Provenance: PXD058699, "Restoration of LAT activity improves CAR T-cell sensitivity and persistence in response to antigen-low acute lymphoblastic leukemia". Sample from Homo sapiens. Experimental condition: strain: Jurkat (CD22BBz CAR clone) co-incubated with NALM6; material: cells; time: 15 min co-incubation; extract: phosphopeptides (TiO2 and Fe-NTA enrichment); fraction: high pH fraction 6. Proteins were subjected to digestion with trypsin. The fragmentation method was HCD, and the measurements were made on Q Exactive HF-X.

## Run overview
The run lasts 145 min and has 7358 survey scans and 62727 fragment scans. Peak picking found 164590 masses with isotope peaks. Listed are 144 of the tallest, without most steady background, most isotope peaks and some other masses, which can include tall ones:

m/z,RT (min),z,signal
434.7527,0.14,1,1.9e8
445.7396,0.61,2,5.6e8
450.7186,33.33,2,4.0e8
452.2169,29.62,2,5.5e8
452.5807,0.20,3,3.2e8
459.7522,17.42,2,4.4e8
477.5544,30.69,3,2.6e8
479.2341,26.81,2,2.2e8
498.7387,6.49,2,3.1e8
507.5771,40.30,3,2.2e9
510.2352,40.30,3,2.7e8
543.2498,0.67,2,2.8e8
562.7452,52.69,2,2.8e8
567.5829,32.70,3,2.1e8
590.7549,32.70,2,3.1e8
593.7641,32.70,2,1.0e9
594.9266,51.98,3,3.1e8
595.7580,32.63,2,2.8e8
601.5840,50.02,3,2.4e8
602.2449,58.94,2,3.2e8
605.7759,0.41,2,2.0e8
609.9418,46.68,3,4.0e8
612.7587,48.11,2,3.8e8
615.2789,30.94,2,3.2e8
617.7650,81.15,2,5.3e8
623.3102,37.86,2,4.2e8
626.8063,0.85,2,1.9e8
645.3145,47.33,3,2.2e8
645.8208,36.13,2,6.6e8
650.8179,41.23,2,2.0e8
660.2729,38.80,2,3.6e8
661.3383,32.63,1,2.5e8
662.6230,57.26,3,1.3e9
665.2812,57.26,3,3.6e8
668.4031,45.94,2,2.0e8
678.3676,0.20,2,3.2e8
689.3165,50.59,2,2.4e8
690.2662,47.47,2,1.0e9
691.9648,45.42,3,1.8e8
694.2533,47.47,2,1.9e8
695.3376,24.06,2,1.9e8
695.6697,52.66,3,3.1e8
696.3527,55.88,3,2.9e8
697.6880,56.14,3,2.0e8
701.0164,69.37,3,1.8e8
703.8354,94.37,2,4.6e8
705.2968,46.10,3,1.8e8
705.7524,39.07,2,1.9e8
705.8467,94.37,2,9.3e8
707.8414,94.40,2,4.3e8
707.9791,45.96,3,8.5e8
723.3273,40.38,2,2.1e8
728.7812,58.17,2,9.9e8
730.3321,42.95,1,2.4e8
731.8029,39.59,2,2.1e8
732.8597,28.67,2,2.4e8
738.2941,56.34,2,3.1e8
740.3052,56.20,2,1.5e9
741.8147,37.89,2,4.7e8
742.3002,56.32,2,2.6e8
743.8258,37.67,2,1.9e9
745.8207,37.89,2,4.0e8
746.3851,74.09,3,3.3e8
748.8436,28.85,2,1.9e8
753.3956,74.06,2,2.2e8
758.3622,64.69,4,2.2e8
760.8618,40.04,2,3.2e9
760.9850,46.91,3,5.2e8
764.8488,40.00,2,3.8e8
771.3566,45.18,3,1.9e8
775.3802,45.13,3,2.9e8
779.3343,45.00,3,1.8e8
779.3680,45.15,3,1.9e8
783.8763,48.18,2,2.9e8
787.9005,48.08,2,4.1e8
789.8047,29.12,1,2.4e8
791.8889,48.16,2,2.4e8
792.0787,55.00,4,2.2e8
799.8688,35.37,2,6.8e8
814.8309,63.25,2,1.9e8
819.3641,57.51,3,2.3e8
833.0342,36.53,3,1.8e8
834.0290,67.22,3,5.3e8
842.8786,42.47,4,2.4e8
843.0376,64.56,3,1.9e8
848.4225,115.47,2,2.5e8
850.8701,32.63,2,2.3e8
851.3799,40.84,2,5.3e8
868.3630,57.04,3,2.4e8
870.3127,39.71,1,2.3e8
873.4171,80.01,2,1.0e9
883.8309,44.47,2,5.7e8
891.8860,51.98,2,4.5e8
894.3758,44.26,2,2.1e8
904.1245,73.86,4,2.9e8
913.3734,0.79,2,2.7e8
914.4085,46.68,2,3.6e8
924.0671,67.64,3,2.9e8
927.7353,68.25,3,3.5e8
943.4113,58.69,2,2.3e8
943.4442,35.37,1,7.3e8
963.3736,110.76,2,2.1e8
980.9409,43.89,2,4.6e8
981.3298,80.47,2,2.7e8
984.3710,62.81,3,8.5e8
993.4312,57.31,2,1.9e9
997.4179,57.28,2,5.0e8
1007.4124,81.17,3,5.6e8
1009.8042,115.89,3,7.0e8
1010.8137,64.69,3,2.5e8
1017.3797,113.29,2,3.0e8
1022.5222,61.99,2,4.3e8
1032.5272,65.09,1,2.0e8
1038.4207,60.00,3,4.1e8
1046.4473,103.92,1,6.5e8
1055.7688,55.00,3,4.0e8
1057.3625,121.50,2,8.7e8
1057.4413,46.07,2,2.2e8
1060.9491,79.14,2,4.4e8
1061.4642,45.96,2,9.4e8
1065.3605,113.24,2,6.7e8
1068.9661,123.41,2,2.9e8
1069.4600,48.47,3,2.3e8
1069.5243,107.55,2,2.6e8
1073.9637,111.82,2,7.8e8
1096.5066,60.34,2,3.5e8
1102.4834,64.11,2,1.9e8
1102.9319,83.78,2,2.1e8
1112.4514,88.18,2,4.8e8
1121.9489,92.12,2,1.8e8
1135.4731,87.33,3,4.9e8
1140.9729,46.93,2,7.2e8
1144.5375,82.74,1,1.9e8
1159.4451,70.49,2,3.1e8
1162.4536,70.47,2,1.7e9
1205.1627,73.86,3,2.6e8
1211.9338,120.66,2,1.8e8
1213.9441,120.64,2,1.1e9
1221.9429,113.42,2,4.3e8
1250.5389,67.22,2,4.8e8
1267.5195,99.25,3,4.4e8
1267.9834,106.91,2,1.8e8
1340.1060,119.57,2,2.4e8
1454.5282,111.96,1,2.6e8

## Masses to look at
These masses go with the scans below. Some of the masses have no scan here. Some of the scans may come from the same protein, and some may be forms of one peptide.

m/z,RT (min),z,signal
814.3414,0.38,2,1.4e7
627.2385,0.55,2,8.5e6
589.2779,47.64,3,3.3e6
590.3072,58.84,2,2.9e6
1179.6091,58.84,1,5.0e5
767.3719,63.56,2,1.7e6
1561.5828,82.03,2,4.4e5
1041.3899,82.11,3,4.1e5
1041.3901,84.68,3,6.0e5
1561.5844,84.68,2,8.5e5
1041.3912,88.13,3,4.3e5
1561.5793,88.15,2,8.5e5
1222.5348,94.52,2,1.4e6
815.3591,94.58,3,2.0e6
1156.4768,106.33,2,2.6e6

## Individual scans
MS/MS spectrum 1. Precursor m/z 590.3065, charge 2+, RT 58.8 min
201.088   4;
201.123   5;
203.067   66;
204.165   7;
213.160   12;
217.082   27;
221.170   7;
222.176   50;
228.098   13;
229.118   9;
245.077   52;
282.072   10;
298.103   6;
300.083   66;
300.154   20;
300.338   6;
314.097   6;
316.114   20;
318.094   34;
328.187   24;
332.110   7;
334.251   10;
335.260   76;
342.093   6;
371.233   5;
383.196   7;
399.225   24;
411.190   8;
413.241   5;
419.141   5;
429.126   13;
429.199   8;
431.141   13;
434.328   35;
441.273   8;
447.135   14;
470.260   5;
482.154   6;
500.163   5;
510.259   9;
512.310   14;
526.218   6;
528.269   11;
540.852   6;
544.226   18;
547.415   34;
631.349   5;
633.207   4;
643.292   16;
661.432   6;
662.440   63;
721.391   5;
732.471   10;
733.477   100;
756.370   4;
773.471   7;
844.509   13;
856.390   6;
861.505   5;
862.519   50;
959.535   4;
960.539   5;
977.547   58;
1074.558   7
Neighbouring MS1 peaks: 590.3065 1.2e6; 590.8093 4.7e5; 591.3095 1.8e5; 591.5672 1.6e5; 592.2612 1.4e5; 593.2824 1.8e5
Fragment matches: internal EA = 201.09, internal DL-CO = 201.12, b2 = 203.07, y2-H2O = 204.17, internal LV = 213.16, internal DE-CO = 217.08, y2 = 222.18, internal DL = 229.12, internal DE = 245.08, internal DEA-H2O = 298.10, b3-H2O = 300.08, internal ADL = 300.15, internal SDE-H2O = 314.10, internal DEA = 316.11, b3 = 318.09, internal DLV = 328.19, internal SDE = 332.11, y3 = 335.26, internal ADLV = 399.23, a4 = 419.14, b4-H2O = 429.13, internal EADL = 429.20, internal DEAD = 431.14, y4 = 434.33, internal DLVL = 441.27, b4 = 447.14, b5-H2O = 500.16, y5 = 547.42, b6 = 633.21, y6 = 662.44, y7 = 733.48, y8-H2O = 844.51, y8 = 862.52, y9-H2O = 959.54, y9-H2O iso1 = 960.54, y9 = 977.55
Assignment: DSDEADLVLAK(+4)
Chance of being right: 0.99
Source protein: Chromobox protein homolog 3 (CBX3, Q13185)

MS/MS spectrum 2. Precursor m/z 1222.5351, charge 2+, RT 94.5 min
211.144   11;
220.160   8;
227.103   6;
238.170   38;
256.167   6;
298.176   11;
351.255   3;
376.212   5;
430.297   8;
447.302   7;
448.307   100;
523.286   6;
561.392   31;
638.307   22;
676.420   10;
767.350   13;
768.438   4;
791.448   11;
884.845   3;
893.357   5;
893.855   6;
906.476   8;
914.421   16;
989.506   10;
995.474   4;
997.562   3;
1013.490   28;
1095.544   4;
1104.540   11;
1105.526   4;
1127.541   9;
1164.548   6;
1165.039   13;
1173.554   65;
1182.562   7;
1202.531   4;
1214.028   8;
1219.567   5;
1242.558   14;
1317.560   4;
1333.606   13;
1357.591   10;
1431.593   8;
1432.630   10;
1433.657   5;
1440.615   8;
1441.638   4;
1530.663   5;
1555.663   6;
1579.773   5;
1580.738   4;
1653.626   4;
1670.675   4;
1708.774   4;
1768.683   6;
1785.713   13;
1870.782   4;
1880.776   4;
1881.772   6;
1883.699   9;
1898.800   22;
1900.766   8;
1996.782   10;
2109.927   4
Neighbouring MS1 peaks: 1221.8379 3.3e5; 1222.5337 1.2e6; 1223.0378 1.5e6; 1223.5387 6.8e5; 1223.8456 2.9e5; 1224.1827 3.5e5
Fragment matches: internal LP = 211.14, y2-H2O = 220.16, y2 = 238.17, internal PIS = 298.18, y3 = 351.26, b4 = 376.21, y4-H2O = 430.30, y4 = 448.31, b5 = 523.29, y5 = 561.39, b6 = 638.31, y6 = 676.42, b7 = 767.35, y7 = 791.45, b15++ = 884.85, b16-H3PO4++ = 893.36, b16-H3PO4++ iso1 = 893.86, y8 = 906.48, b8 = 914.42, y9-H3PO4 = 989.51, b9-H2O = 995.47, b9 = 1013.49, y10-H3PO4 = 1104.54, b10 = 1127.54, precursor-H3PO4++ = 1173.55, y10 = 1202.53, precursor-NH3++ = 1214.03, y11-H3PO4 = 1219.57, b11 = 1242.56, y11 = 1317.56, y12-H3PO4 = 1333.61, b12 = 1357.59, y12 = 1431.59, b13-H3PO4 = 1440.62, y13 = 1530.66, b14-H3PO4 = 1555.66, y14-H3PO4 = 1579.77, b14 = 1653.63, b15-H3PO4 = 1670.68, y15-H3PO4 = 1708.77, b15 = 1768.68, b16-H3PO4 = 1785.71, b16 = 1883.70, b17-H3PO4 = 1898.80, b17 = 1996.78
Assignment: K(+4)GGEFDEFVNDDT(ph)DDDLPISK(+4)
Chance of being right: 0.99
Source protein: RNA polymerase-associated protein CTR9 homolog (CTR9, Q6PD62)

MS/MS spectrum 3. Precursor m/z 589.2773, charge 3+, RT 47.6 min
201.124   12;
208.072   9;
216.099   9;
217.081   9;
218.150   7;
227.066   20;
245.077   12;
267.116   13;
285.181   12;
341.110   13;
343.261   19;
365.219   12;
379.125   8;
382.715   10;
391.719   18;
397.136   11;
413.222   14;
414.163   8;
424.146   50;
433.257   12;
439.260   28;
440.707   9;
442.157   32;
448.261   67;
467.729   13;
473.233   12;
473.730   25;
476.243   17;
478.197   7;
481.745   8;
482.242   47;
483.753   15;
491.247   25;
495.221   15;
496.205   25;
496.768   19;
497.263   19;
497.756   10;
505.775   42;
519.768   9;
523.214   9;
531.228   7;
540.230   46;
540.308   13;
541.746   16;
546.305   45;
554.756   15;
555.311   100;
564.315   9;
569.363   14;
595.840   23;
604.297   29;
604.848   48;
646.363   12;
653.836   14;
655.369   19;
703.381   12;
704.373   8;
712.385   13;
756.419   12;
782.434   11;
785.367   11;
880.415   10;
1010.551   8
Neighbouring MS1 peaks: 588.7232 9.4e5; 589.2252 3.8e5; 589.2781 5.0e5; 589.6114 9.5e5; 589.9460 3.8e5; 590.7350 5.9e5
Fragment matches: internal TV = 201.12, internal NT = 216.10, a2 = 217.08, b2-H2O = 227.07, b2 = 245.08, y4++ = 285.18, b3-H2O = 341.11, y2 = 343.26, y7-H3PO4++ = 391.72, y7++ = 440.71, b4-H2O = 442.16, y8-H3PO4++ = 448.26, y9-H3PO4++ = 505.78, y10-H3PO4++ = 555.31, y4 = 569.36, y10++ = 604.30, y11-H3PO4++ = 604.85, y11++ = 653.84, y12-H3PO4++ = 655.37, y13-H3PO4++ = 712.39, y7-H3PO4 = 782.43, y7 = 880.42, y9-H3PO4 = 1010.55
Assignment: EDNTVVDIGSS(ph)PER(+6)R(+6)
Chance of being right: 0.80
Lower-ranked matches: EDNTVVDIGS(ph)SPER(+6)R(+6) (prob. 0.20)
Source protein: Zinc finger protein 875 (ZNF875, P10072)

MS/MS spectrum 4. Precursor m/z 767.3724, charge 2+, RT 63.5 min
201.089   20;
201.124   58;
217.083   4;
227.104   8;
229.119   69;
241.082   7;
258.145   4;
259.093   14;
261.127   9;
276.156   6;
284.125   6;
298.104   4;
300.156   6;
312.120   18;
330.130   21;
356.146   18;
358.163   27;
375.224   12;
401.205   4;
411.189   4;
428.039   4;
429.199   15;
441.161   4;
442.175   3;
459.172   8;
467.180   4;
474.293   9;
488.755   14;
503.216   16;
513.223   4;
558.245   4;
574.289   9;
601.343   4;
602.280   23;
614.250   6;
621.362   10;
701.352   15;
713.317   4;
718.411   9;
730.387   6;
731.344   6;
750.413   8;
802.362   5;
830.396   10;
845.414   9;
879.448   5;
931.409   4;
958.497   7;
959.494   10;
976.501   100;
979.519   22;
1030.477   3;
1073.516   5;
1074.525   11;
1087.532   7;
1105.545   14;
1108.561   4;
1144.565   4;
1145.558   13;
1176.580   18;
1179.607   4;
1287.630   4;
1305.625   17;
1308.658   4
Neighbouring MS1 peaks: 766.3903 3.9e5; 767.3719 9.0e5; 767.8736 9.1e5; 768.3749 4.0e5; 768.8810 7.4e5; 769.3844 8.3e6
Fragment matches: internal EA = 201.09, a2 = 201.12, internal EP = 227.10, b2 = 229.12, internal EE-H2O = 241.08, y2-H2O = 258.15, internal EE = 259.09, y2 = 276.16, internal EEA-H2O = 312.12, internal EEA = 330.13, internal EPE = 356.15, b3 = 358.16, y3 = 375.22, a4 = 401.21, b4-H2O = 411.19, b4 = 429.20, internal EEAE = 459.17, y4 = 474.29, y8++ = 488.76, internal PEEF = 503.22, b5 = 558.25, internal PEEFV = 602.28, y5 = 621.36, internal PEEFVV = 701.35, y7 = 879.45, y8-H2O = 958.50, y8 = 976.50, y9-H2O = 1087.53, y9 = 1105.55, y10 = 1176.58, y11 = 1305.63
Assignment: VEEAEPEEFVVEK
Chance of being right: 0.99
Source protein: Chromobox protein homolog 3 (CBX3, Q13185)

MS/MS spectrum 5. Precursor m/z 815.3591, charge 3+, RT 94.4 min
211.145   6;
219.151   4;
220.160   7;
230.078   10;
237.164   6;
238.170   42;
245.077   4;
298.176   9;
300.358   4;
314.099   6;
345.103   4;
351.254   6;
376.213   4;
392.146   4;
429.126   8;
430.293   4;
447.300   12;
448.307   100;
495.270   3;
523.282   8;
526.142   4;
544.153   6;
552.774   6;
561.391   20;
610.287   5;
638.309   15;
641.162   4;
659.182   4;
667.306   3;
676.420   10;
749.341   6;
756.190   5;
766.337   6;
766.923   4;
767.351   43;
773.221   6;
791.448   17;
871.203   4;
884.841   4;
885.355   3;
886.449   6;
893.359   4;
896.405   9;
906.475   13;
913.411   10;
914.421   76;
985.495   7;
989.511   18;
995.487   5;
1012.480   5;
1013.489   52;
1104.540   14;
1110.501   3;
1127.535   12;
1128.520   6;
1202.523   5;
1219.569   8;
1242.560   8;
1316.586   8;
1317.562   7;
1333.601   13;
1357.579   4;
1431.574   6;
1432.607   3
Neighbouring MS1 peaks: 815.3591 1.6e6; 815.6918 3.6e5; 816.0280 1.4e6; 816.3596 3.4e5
Same neutral mass as scan 2, at another charge and at about the same time. Recurring here: that scan's y3, y4, y5, y6, y7, y8, y10 and y12.
Fragment matches: internal LP = 211.15, y2-H2O = 220.16, internal ND = 230.08, y2 = 238.17, internal DE = 245.08, internal PIS = 298.18, internal NDD = 345.10, y3 = 351.25, b4 = 376.21, internal EFD = 392.15, y4-H2O = 430.29, y4 = 448.31, b5 = 523.28, y10-H3PO4++ = 552.77, y5 = 561.39, y11-H3PO4++ = 610.29, b6 = 638.31, y12-H3PO4++ = 667.31, y6 = 676.42, b7-H2O = 749.34, b7 = 767.35, y7 = 791.45, b15++ = 884.84, b16-H3PO4++ = 893.36, b8-H2O = 896.41, y8 = 906.48, b8 = 914.42, a9 = 985.50, y9-H3PO4 = 989.51, b9-H2O = 995.49, b9 = 1013.49, y10-H3PO4 = 1104.54, b10-NH3 = 1110.50, b10 = 1127.54, y10 = 1202.52, y11-H3PO4 = 1219.57, b11 = 1242.56, y12-H3PO4 = 1333.60, b12 = 1357.58, y12 = 1431.57
Assignment: K(+4)GGEFDEFVNDDT(ph)DDDLPISK(+4)
Chance of being right: 0.99
Source protein: RNA polymerase-associated protein CTR9 homolog (CTR9, Q6PD62)

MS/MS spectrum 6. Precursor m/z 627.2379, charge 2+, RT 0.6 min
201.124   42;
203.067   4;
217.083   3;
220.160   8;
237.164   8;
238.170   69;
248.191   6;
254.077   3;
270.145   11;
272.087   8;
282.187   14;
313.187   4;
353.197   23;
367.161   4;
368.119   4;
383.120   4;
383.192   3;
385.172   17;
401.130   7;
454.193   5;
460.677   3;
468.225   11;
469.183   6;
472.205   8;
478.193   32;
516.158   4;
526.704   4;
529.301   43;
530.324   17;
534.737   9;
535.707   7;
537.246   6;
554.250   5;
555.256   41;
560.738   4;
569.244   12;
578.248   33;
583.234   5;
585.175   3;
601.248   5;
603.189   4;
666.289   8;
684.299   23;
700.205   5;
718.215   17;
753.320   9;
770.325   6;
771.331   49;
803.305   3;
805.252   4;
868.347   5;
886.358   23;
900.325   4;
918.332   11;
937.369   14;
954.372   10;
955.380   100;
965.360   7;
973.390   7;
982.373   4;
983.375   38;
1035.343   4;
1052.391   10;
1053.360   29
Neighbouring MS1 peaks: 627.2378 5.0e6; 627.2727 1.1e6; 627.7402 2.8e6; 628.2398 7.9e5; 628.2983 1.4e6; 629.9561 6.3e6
Fragment matches: b2 = 201.12, internal DS = 203.07, internal SE = 217.08, y2-H2O = 220.16, y2 = 238.17, b3-H3PO4 = 270.15, y3 = 353.20, b3 = 368.12, b4-H3PO4 = 385.17, y4 = 468.23, b5-H3PO4 = 472.21, y9-H3PO4++ = 478.19, y10-H3PO4++ = 534.74, y5-H2O = 537.25, y5 = 555.26, precursor-H3PO4++ = 578.25, b6-H3PO4 = 601.25, y6-H2O = 666.29, y6 = 684.30, y7-H2O = 753.32, y7 = 771.33, b8-H3PO4 = 803.31, y8-H2O = 868.35, y8 = 886.36, b9-H3PO4 = 918.33, y9-H3PO4 = 955.38, y9-H2O = 1035.34, y9 = 1053.36
Assignment: SLS(ph)DSESDDSK(+4)
Chance of being right: 0.99
Source protein: Chromobox protein homolog 3 (CBX3, Q13185)

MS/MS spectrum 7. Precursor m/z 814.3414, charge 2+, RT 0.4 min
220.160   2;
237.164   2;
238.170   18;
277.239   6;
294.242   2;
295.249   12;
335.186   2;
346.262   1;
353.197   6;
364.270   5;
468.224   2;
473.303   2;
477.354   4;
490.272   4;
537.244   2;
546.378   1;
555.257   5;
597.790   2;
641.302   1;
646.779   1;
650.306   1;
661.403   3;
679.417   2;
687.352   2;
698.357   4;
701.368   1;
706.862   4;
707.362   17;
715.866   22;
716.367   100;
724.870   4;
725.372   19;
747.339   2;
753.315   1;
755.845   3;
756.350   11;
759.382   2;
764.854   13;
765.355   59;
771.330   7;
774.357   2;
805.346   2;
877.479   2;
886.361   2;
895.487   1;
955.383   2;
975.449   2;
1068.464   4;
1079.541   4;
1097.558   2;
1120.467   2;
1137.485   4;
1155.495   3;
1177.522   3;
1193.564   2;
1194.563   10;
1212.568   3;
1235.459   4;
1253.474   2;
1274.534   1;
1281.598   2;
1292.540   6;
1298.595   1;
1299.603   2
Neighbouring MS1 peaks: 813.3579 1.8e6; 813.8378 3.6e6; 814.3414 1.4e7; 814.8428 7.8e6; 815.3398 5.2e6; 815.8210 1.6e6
Compared with scan 6, the neutral mass is about 374.21 Da heavier. Shared peaks include that scan's y2, y3, y4, y5, y7 and y8.
Fragment matches: y2-H2O = 220.16, y2 = 238.17, b2-H2O = 277.24, b2 = 295.25, y3-H2O = 335.19, y3 = 353.20, b3-H3PO4 = 364.27, y4 = 468.22, b4-H3PO4 = 477.35, y5-H2O = 537.24, y5 = 555.26, b11-H3PO4++ = 646.78, y7-H2O = 753.32, b6-H3PO4 = 759.38, precursor-H3PO4++ = 765.36, y7 = 771.33, precursor-H2O++ = 805.35, y8 = 886.36, y9-H3PO4 = 955.38, b8-H3PO4 = 975.45, y10-H3PO4 = 1068.46, b10-H3PO4 = 1177.52, y11-H3PO4 = 1235.46, b11-H3PO4 = 1292.54
Assignment: R(+6)K(+4)S(ph)LS(ph)DSESDDSK(+4)
Chance of being right: 0.98
Source protein: Chromobox protein homolog 3 (CBX3, Q13185)

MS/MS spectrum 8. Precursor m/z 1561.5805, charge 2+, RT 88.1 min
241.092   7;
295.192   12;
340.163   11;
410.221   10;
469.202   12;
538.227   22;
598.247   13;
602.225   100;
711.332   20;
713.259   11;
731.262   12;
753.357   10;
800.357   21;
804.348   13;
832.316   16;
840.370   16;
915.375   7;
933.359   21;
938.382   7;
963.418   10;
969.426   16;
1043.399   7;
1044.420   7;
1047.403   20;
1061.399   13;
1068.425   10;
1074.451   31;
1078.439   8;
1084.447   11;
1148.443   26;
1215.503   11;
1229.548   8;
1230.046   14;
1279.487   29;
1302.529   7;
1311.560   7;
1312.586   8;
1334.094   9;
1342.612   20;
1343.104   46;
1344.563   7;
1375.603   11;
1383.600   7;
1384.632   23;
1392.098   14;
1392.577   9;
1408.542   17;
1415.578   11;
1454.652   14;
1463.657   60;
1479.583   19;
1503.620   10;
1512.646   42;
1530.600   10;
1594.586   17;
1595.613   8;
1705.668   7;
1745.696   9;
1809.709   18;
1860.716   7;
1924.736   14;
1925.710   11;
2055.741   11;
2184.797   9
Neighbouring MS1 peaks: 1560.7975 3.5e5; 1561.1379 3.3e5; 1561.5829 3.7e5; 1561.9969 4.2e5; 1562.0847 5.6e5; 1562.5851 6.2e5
Fragment matches: b3-H3PO4 = 241.09, b4-H3PO4 = 340.16, b5-H3PO4 = 469.20, y5-CH4SO = 538.23, b6-H3PO4 = 598.25, y5 = 602.23, b7-H3PO4 = 711.33, y6-H2O = 713.26, y6 = 731.26, y7 = 832.32, b8-H3PO4 = 840.37, y8 = 933.36, b9-H3PO4 = 969.43, y9 = 1047.40, y10-CH4SO = 1084.45, y10 = 1148.44, b11-H3PO4 = 1215.50, y11 = 1279.49, b12-H3PO4 = 1302.53, y12 = 1408.54, y13-CH4SO = 1415.58, y13 = 1479.58, y14-CH4SO = 1530.60, y14 = 1594.59, b16-H3PO4 = 1745.70, y16 = 1809.71, y17-CH4SO = 1860.72, y17 = 1924.74, y18 = 2055.74, y19 = 2184.80
Assignment: GNS(ph)VEELEEMDSQDAEMTNTTEPM(ox)DHS
Chance of being right: 0.99
Source protein: Deubiquitinating protein VCPIP1 (VCPIP1, Q96JH7)

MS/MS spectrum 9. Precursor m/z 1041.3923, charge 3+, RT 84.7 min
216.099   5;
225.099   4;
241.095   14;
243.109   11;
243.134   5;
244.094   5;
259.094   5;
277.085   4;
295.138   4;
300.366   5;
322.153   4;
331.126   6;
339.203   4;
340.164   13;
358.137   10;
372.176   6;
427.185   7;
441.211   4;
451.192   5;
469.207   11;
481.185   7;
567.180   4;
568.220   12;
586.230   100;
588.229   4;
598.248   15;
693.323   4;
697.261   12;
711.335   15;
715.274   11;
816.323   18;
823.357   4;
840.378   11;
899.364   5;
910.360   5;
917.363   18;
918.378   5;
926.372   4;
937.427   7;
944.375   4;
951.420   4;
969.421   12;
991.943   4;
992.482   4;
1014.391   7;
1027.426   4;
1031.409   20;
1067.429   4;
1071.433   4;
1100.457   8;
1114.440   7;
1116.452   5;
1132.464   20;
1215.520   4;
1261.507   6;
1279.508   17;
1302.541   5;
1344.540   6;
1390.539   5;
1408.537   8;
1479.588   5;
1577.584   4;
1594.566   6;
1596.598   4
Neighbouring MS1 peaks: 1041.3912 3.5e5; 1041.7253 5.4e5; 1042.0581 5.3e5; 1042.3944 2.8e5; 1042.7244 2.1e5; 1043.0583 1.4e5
The same neutral mass as scan 8, in a different charge state, but 3 min earlier. A modification may sit on another residue here, which would move the fragments between the two sites. The peaks in common include that scan's y11, y12 and y13.
Fragment matches: internal SQ = 216.10, y2-H2O = 225.10, b3-H3PO4 = 241.10, y2 = 243.11, internal EL = 243.13, internal QD = 244.09, internal EE = 259.09, internal EM(ox) = 277.09, internal DSQ = 331.13, b4-H3PO4 = 340.16, y3 = 358.14, internal EEL = 372.18, b5-H3PO4 = 469.21, internal PMDH = 481.19, b5 = 567.18, y5-H2O = 568.22, y5 = 586.23, b6-H3PO4 = 598.25, y6-H2O = 697.26, b7-H3PO4 = 711.34, y6 = 715.27, y7 = 816.32, b8-H3PO4 = 840.38, y8-H2O = 899.36, y8 = 917.36, b9-H3PO4 = 969.42, y9-NH3 = 1014.39, y9 = 1031.41, b10-H3PO4 = 1100.46, y10-H2O = 1114.44, y10 = 1132.46, y11 = 1279.51, y12-CH4SO = 1344.54, y12-H2O = 1390.54, y12 = 1408.54, y13 = 1479.59, y14-NH3 = 1577.58
Assignment: GNS(ph)VEELEEMDSQDAEM(ox)TNTTEPMDHS
Chance of being right: 0.98
Source protein: Deubiquitinating protein VCPIP1 (VCPIP1, Q96JH7)

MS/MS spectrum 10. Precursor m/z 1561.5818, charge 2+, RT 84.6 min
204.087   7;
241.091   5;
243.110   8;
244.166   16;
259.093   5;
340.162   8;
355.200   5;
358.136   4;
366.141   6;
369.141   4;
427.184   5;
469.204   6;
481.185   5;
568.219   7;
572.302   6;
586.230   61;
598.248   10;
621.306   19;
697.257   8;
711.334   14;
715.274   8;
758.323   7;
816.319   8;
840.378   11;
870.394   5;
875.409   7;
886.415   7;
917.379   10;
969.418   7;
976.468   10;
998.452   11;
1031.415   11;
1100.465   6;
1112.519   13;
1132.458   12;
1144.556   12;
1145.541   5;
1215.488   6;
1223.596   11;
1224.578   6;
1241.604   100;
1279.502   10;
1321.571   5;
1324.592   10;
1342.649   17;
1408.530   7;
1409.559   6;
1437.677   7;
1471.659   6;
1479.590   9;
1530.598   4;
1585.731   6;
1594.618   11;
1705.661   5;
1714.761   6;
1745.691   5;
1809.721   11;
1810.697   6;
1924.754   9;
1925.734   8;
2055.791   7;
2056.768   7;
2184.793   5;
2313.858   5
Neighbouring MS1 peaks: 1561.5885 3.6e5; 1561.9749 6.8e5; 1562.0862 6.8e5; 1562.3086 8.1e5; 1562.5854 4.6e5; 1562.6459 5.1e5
Same precursor as scan 8, but 3 min earlier. A modification may sit on another residue here, which would move the fragments between the two sites. The peaks in common include scan 8's y11, y12, y13, y14, y16, y17 and y19.
Fragment matches: b3-H3PO4 = 241.09, y2 = 243.11, internal EE = 259.09, b4-H3PO4 = 340.16, y3 = 358.14, b5-H3PO4 = 469.20, internal PMDH = 481.19, y5-H2O = 568.22, y5 = 586.23, b6-H3PO4 = 598.25, y6-H2O = 697.26, b7-H3PO4 = 711.33, y6 = 715.27, y7 = 816.32, b8-H3PO4 = 840.38, y8 = 917.38, b9-H3PO4 = 969.42, y9 = 1031.42, b10-H3PO4 = 1100.47, y10 = 1132.46, b11-H3PO4 = 1215.49, y11 = 1279.50, y12 = 1408.53, y13 = 1479.59, y14 = 1594.62, y15-NH3 = 1705.66, b16-H3PO4 = 1745.69, y16 = 1809.72, y17 = 1924.75, y18 = 2055.79, y19 = 2184.79, y20 = 2313.86
Assignment: GNS(ph)VEELEEMDSQDAEM(ox)TNTTEPMDHS
Chance of being right: 0.99
Source protein: Deubiquitinating protein VCPIP1 (VCPIP1, Q96JH7)

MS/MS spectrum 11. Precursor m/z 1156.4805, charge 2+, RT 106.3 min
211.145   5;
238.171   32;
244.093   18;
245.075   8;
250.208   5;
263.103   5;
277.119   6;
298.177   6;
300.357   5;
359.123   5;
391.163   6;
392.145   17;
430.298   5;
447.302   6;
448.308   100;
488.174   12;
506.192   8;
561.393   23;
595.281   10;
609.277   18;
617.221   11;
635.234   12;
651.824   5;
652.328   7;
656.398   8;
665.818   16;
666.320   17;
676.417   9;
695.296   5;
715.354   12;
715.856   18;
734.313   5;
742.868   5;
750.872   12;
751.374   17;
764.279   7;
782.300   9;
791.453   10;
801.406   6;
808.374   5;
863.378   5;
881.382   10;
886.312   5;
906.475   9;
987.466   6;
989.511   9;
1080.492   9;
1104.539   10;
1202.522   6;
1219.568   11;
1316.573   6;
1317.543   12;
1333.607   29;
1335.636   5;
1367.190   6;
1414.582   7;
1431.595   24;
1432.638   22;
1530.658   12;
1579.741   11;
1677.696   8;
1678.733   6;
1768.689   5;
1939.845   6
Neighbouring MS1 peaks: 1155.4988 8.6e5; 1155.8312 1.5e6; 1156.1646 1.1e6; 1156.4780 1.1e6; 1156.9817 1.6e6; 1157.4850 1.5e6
Compared with scan 5, this peptide measures about 132.11 Da lighter. Shared peaks include that scan's y2, y4, y5, y6, y7, y8, y10 and y12. Shifted by that mass: scan 5's b5 to 391.16 (b4 here), b6 to 506.19 (b5 here), b7 to 635.23 (b6 here), b8 to 782.30 (b7 here).
Fragment matches: internal LP = 211.15, y2 = 238.17, b3 = 244.09, internal FD = 263.10, internal EF = 277.12, internal PIS = 298.18, b4 = 391.16, internal EFD = 392.15, y4-H2O = 430.30, y4 = 448.31, b5-H2O = 488.17, b5 = 506.19, y5 = 561.39, b6-H2O = 617.22, b6 = 635.23, y6 = 676.42, b7 = 782.30, y7 = 791.45, y8 = 906.48, y9-H3PO4 = 989.51, y10-H3PO4 = 1104.54, y10 = 1202.52, y11-H3PO4 = 1219.57, y11 = 1317.54, y12-H3PO4 = 1333.61, y12 = 1431.60, y13 = 1530.66, y14-H3PO4 = 1579.74
Assignment: GGEFDEFVNDDT(ph)DDDLPISK(+4)
Chance of being right: 0.99
Source protein: RNA polymerase-associated protein CTR9 homolog (CTR9, Q6PD62)

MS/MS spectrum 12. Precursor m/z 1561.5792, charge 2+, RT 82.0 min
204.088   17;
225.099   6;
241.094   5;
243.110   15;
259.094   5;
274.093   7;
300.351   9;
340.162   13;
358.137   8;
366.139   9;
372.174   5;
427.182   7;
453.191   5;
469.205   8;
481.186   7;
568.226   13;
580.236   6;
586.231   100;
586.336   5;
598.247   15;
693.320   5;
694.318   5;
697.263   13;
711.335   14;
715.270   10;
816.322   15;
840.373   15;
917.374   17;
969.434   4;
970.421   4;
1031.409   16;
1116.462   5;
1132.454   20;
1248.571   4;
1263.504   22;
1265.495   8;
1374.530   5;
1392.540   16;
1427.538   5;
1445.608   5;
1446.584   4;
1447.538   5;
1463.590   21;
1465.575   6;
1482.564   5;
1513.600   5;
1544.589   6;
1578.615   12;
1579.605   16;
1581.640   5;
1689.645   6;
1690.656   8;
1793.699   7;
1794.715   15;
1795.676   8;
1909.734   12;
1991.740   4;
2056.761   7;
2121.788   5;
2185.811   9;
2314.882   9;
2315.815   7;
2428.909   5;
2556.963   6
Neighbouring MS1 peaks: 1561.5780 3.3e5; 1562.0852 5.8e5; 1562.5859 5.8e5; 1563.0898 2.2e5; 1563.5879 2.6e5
Same precursor as scan 10, but 3 min earlier. A modification may sit on another residue here, which would move the fragments between the two sites. Shared peaks include scan 10's y2, y3, y5, y6, y7, y8, y9 and y10.
Fragment matches: y2-H2O = 225.10, b3-H3PO4 = 241.09, y2 = 243.11, internal EE = 259.09, b4-H3PO4 = 340.16, y3 = 358.14, b5-H3PO4 = 469.21, internal PMDH = 481.19, y5-H2O = 568.23, y5 = 586.23, b6-H3PO4 = 598.25, y6-H2O = 697.26, b7-H3PO4 = 711.34, y6 = 715.27, y7 = 816.32, b8-H3PO4 = 840.37, y8 = 917.37, b9-H3PO4 = 969.43, y9 = 1031.41, b10-H3PO4 = 1116.46, y10 = 1132.45, y11 = 1263.50, y12-H2O = 1374.53, y12 = 1392.54, b13-H3PO4 = 1446.58, y13 = 1463.59, y14 = 1578.62, y14 iso1 = 1579.61, y15-NH3 = 1689.65, y15-NH3 iso1 = 1690.66, y16 = 1793.70, y16 iso1 = 1794.72
Assignment: GNS(ph)VEELEEM(ox)DSQDAEMTNTTEPMDHS
Chance of being right: 0.99
Source protein: Deubiquitinating protein VCPIP1 (VCPIP1, Q96JH7)

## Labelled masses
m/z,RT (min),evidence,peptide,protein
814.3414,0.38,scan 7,R(+6)K(+4)S(ph)LS(ph)DSESDDSK(+4),CBX3
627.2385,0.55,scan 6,SLS(ph)DSESDDSK(+4),CBX3
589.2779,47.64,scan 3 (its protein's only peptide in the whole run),EDNTVVDIGSS(ph)PER(+6)R(+6) (site uncertain),ZNF875 (rests on one peptide)
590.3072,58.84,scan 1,DSDEADLVLAK(+4),CBX3
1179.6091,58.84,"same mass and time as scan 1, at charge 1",DSDEADLVLAK(+4),CBX3
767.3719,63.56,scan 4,VEEAEPEEFVVEK,CBX3
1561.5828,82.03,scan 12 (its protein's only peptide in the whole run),GNS(ph)VEELEEM(ox)DSQDAEMTNTTEPMDHS,VCPIP1 (rests on one peptide)
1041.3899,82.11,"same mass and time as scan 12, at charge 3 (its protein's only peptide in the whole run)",GNS(ph)VEELEEM(ox)DSQDAEMTNTTEPMDHS,VCPIP1 (rests on one peptide)
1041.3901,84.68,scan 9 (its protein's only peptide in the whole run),GNS(ph)VEELEEMDSQDAEM(ox)TNTTEPMDHS,VCPIP1 (rests on one peptide)
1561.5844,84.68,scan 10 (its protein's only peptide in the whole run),GNS(ph)VEELEEMDSQDAEM(ox)TNTTEPMDHS,VCPIP1 (rests on one peptide)
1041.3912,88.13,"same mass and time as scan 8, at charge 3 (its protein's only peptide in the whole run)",GNS(ph)VEELEEMDSQDAEMTNTTEPM(ox)DHS,VCPIP1 (rests on one peptide)
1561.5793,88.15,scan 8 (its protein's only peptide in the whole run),GNS(ph)VEELEEMDSQDAEMTNTTEPM(ox)DHS,VCPIP1 (rests on one peptide)
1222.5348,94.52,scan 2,K(+4)GGEFDEFVNDDT(ph)DDDLPISK(+4),CTR9
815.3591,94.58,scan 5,K(+4)GGEFDEFVNDDT(ph)DDDLPISK(+4),CTR9
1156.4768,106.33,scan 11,GGEFDEFVNDDT(ph)DDDLPISK(+4),CTR9

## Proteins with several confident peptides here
- Scans 1, 4, 6 and 7: 4 peptides of Chromobox protein homolog 3 (CBX3, Q13185). These scans cover residues 22-34, 91-103 and 144-154 of its 183 residues.
- Scans 2, 5 and 11: 2 peptides of RNA polymerase-associated protein CTR9 homolog (CTR9, Q6PD62). These scans cover residues 913-933 of its 1173 residues.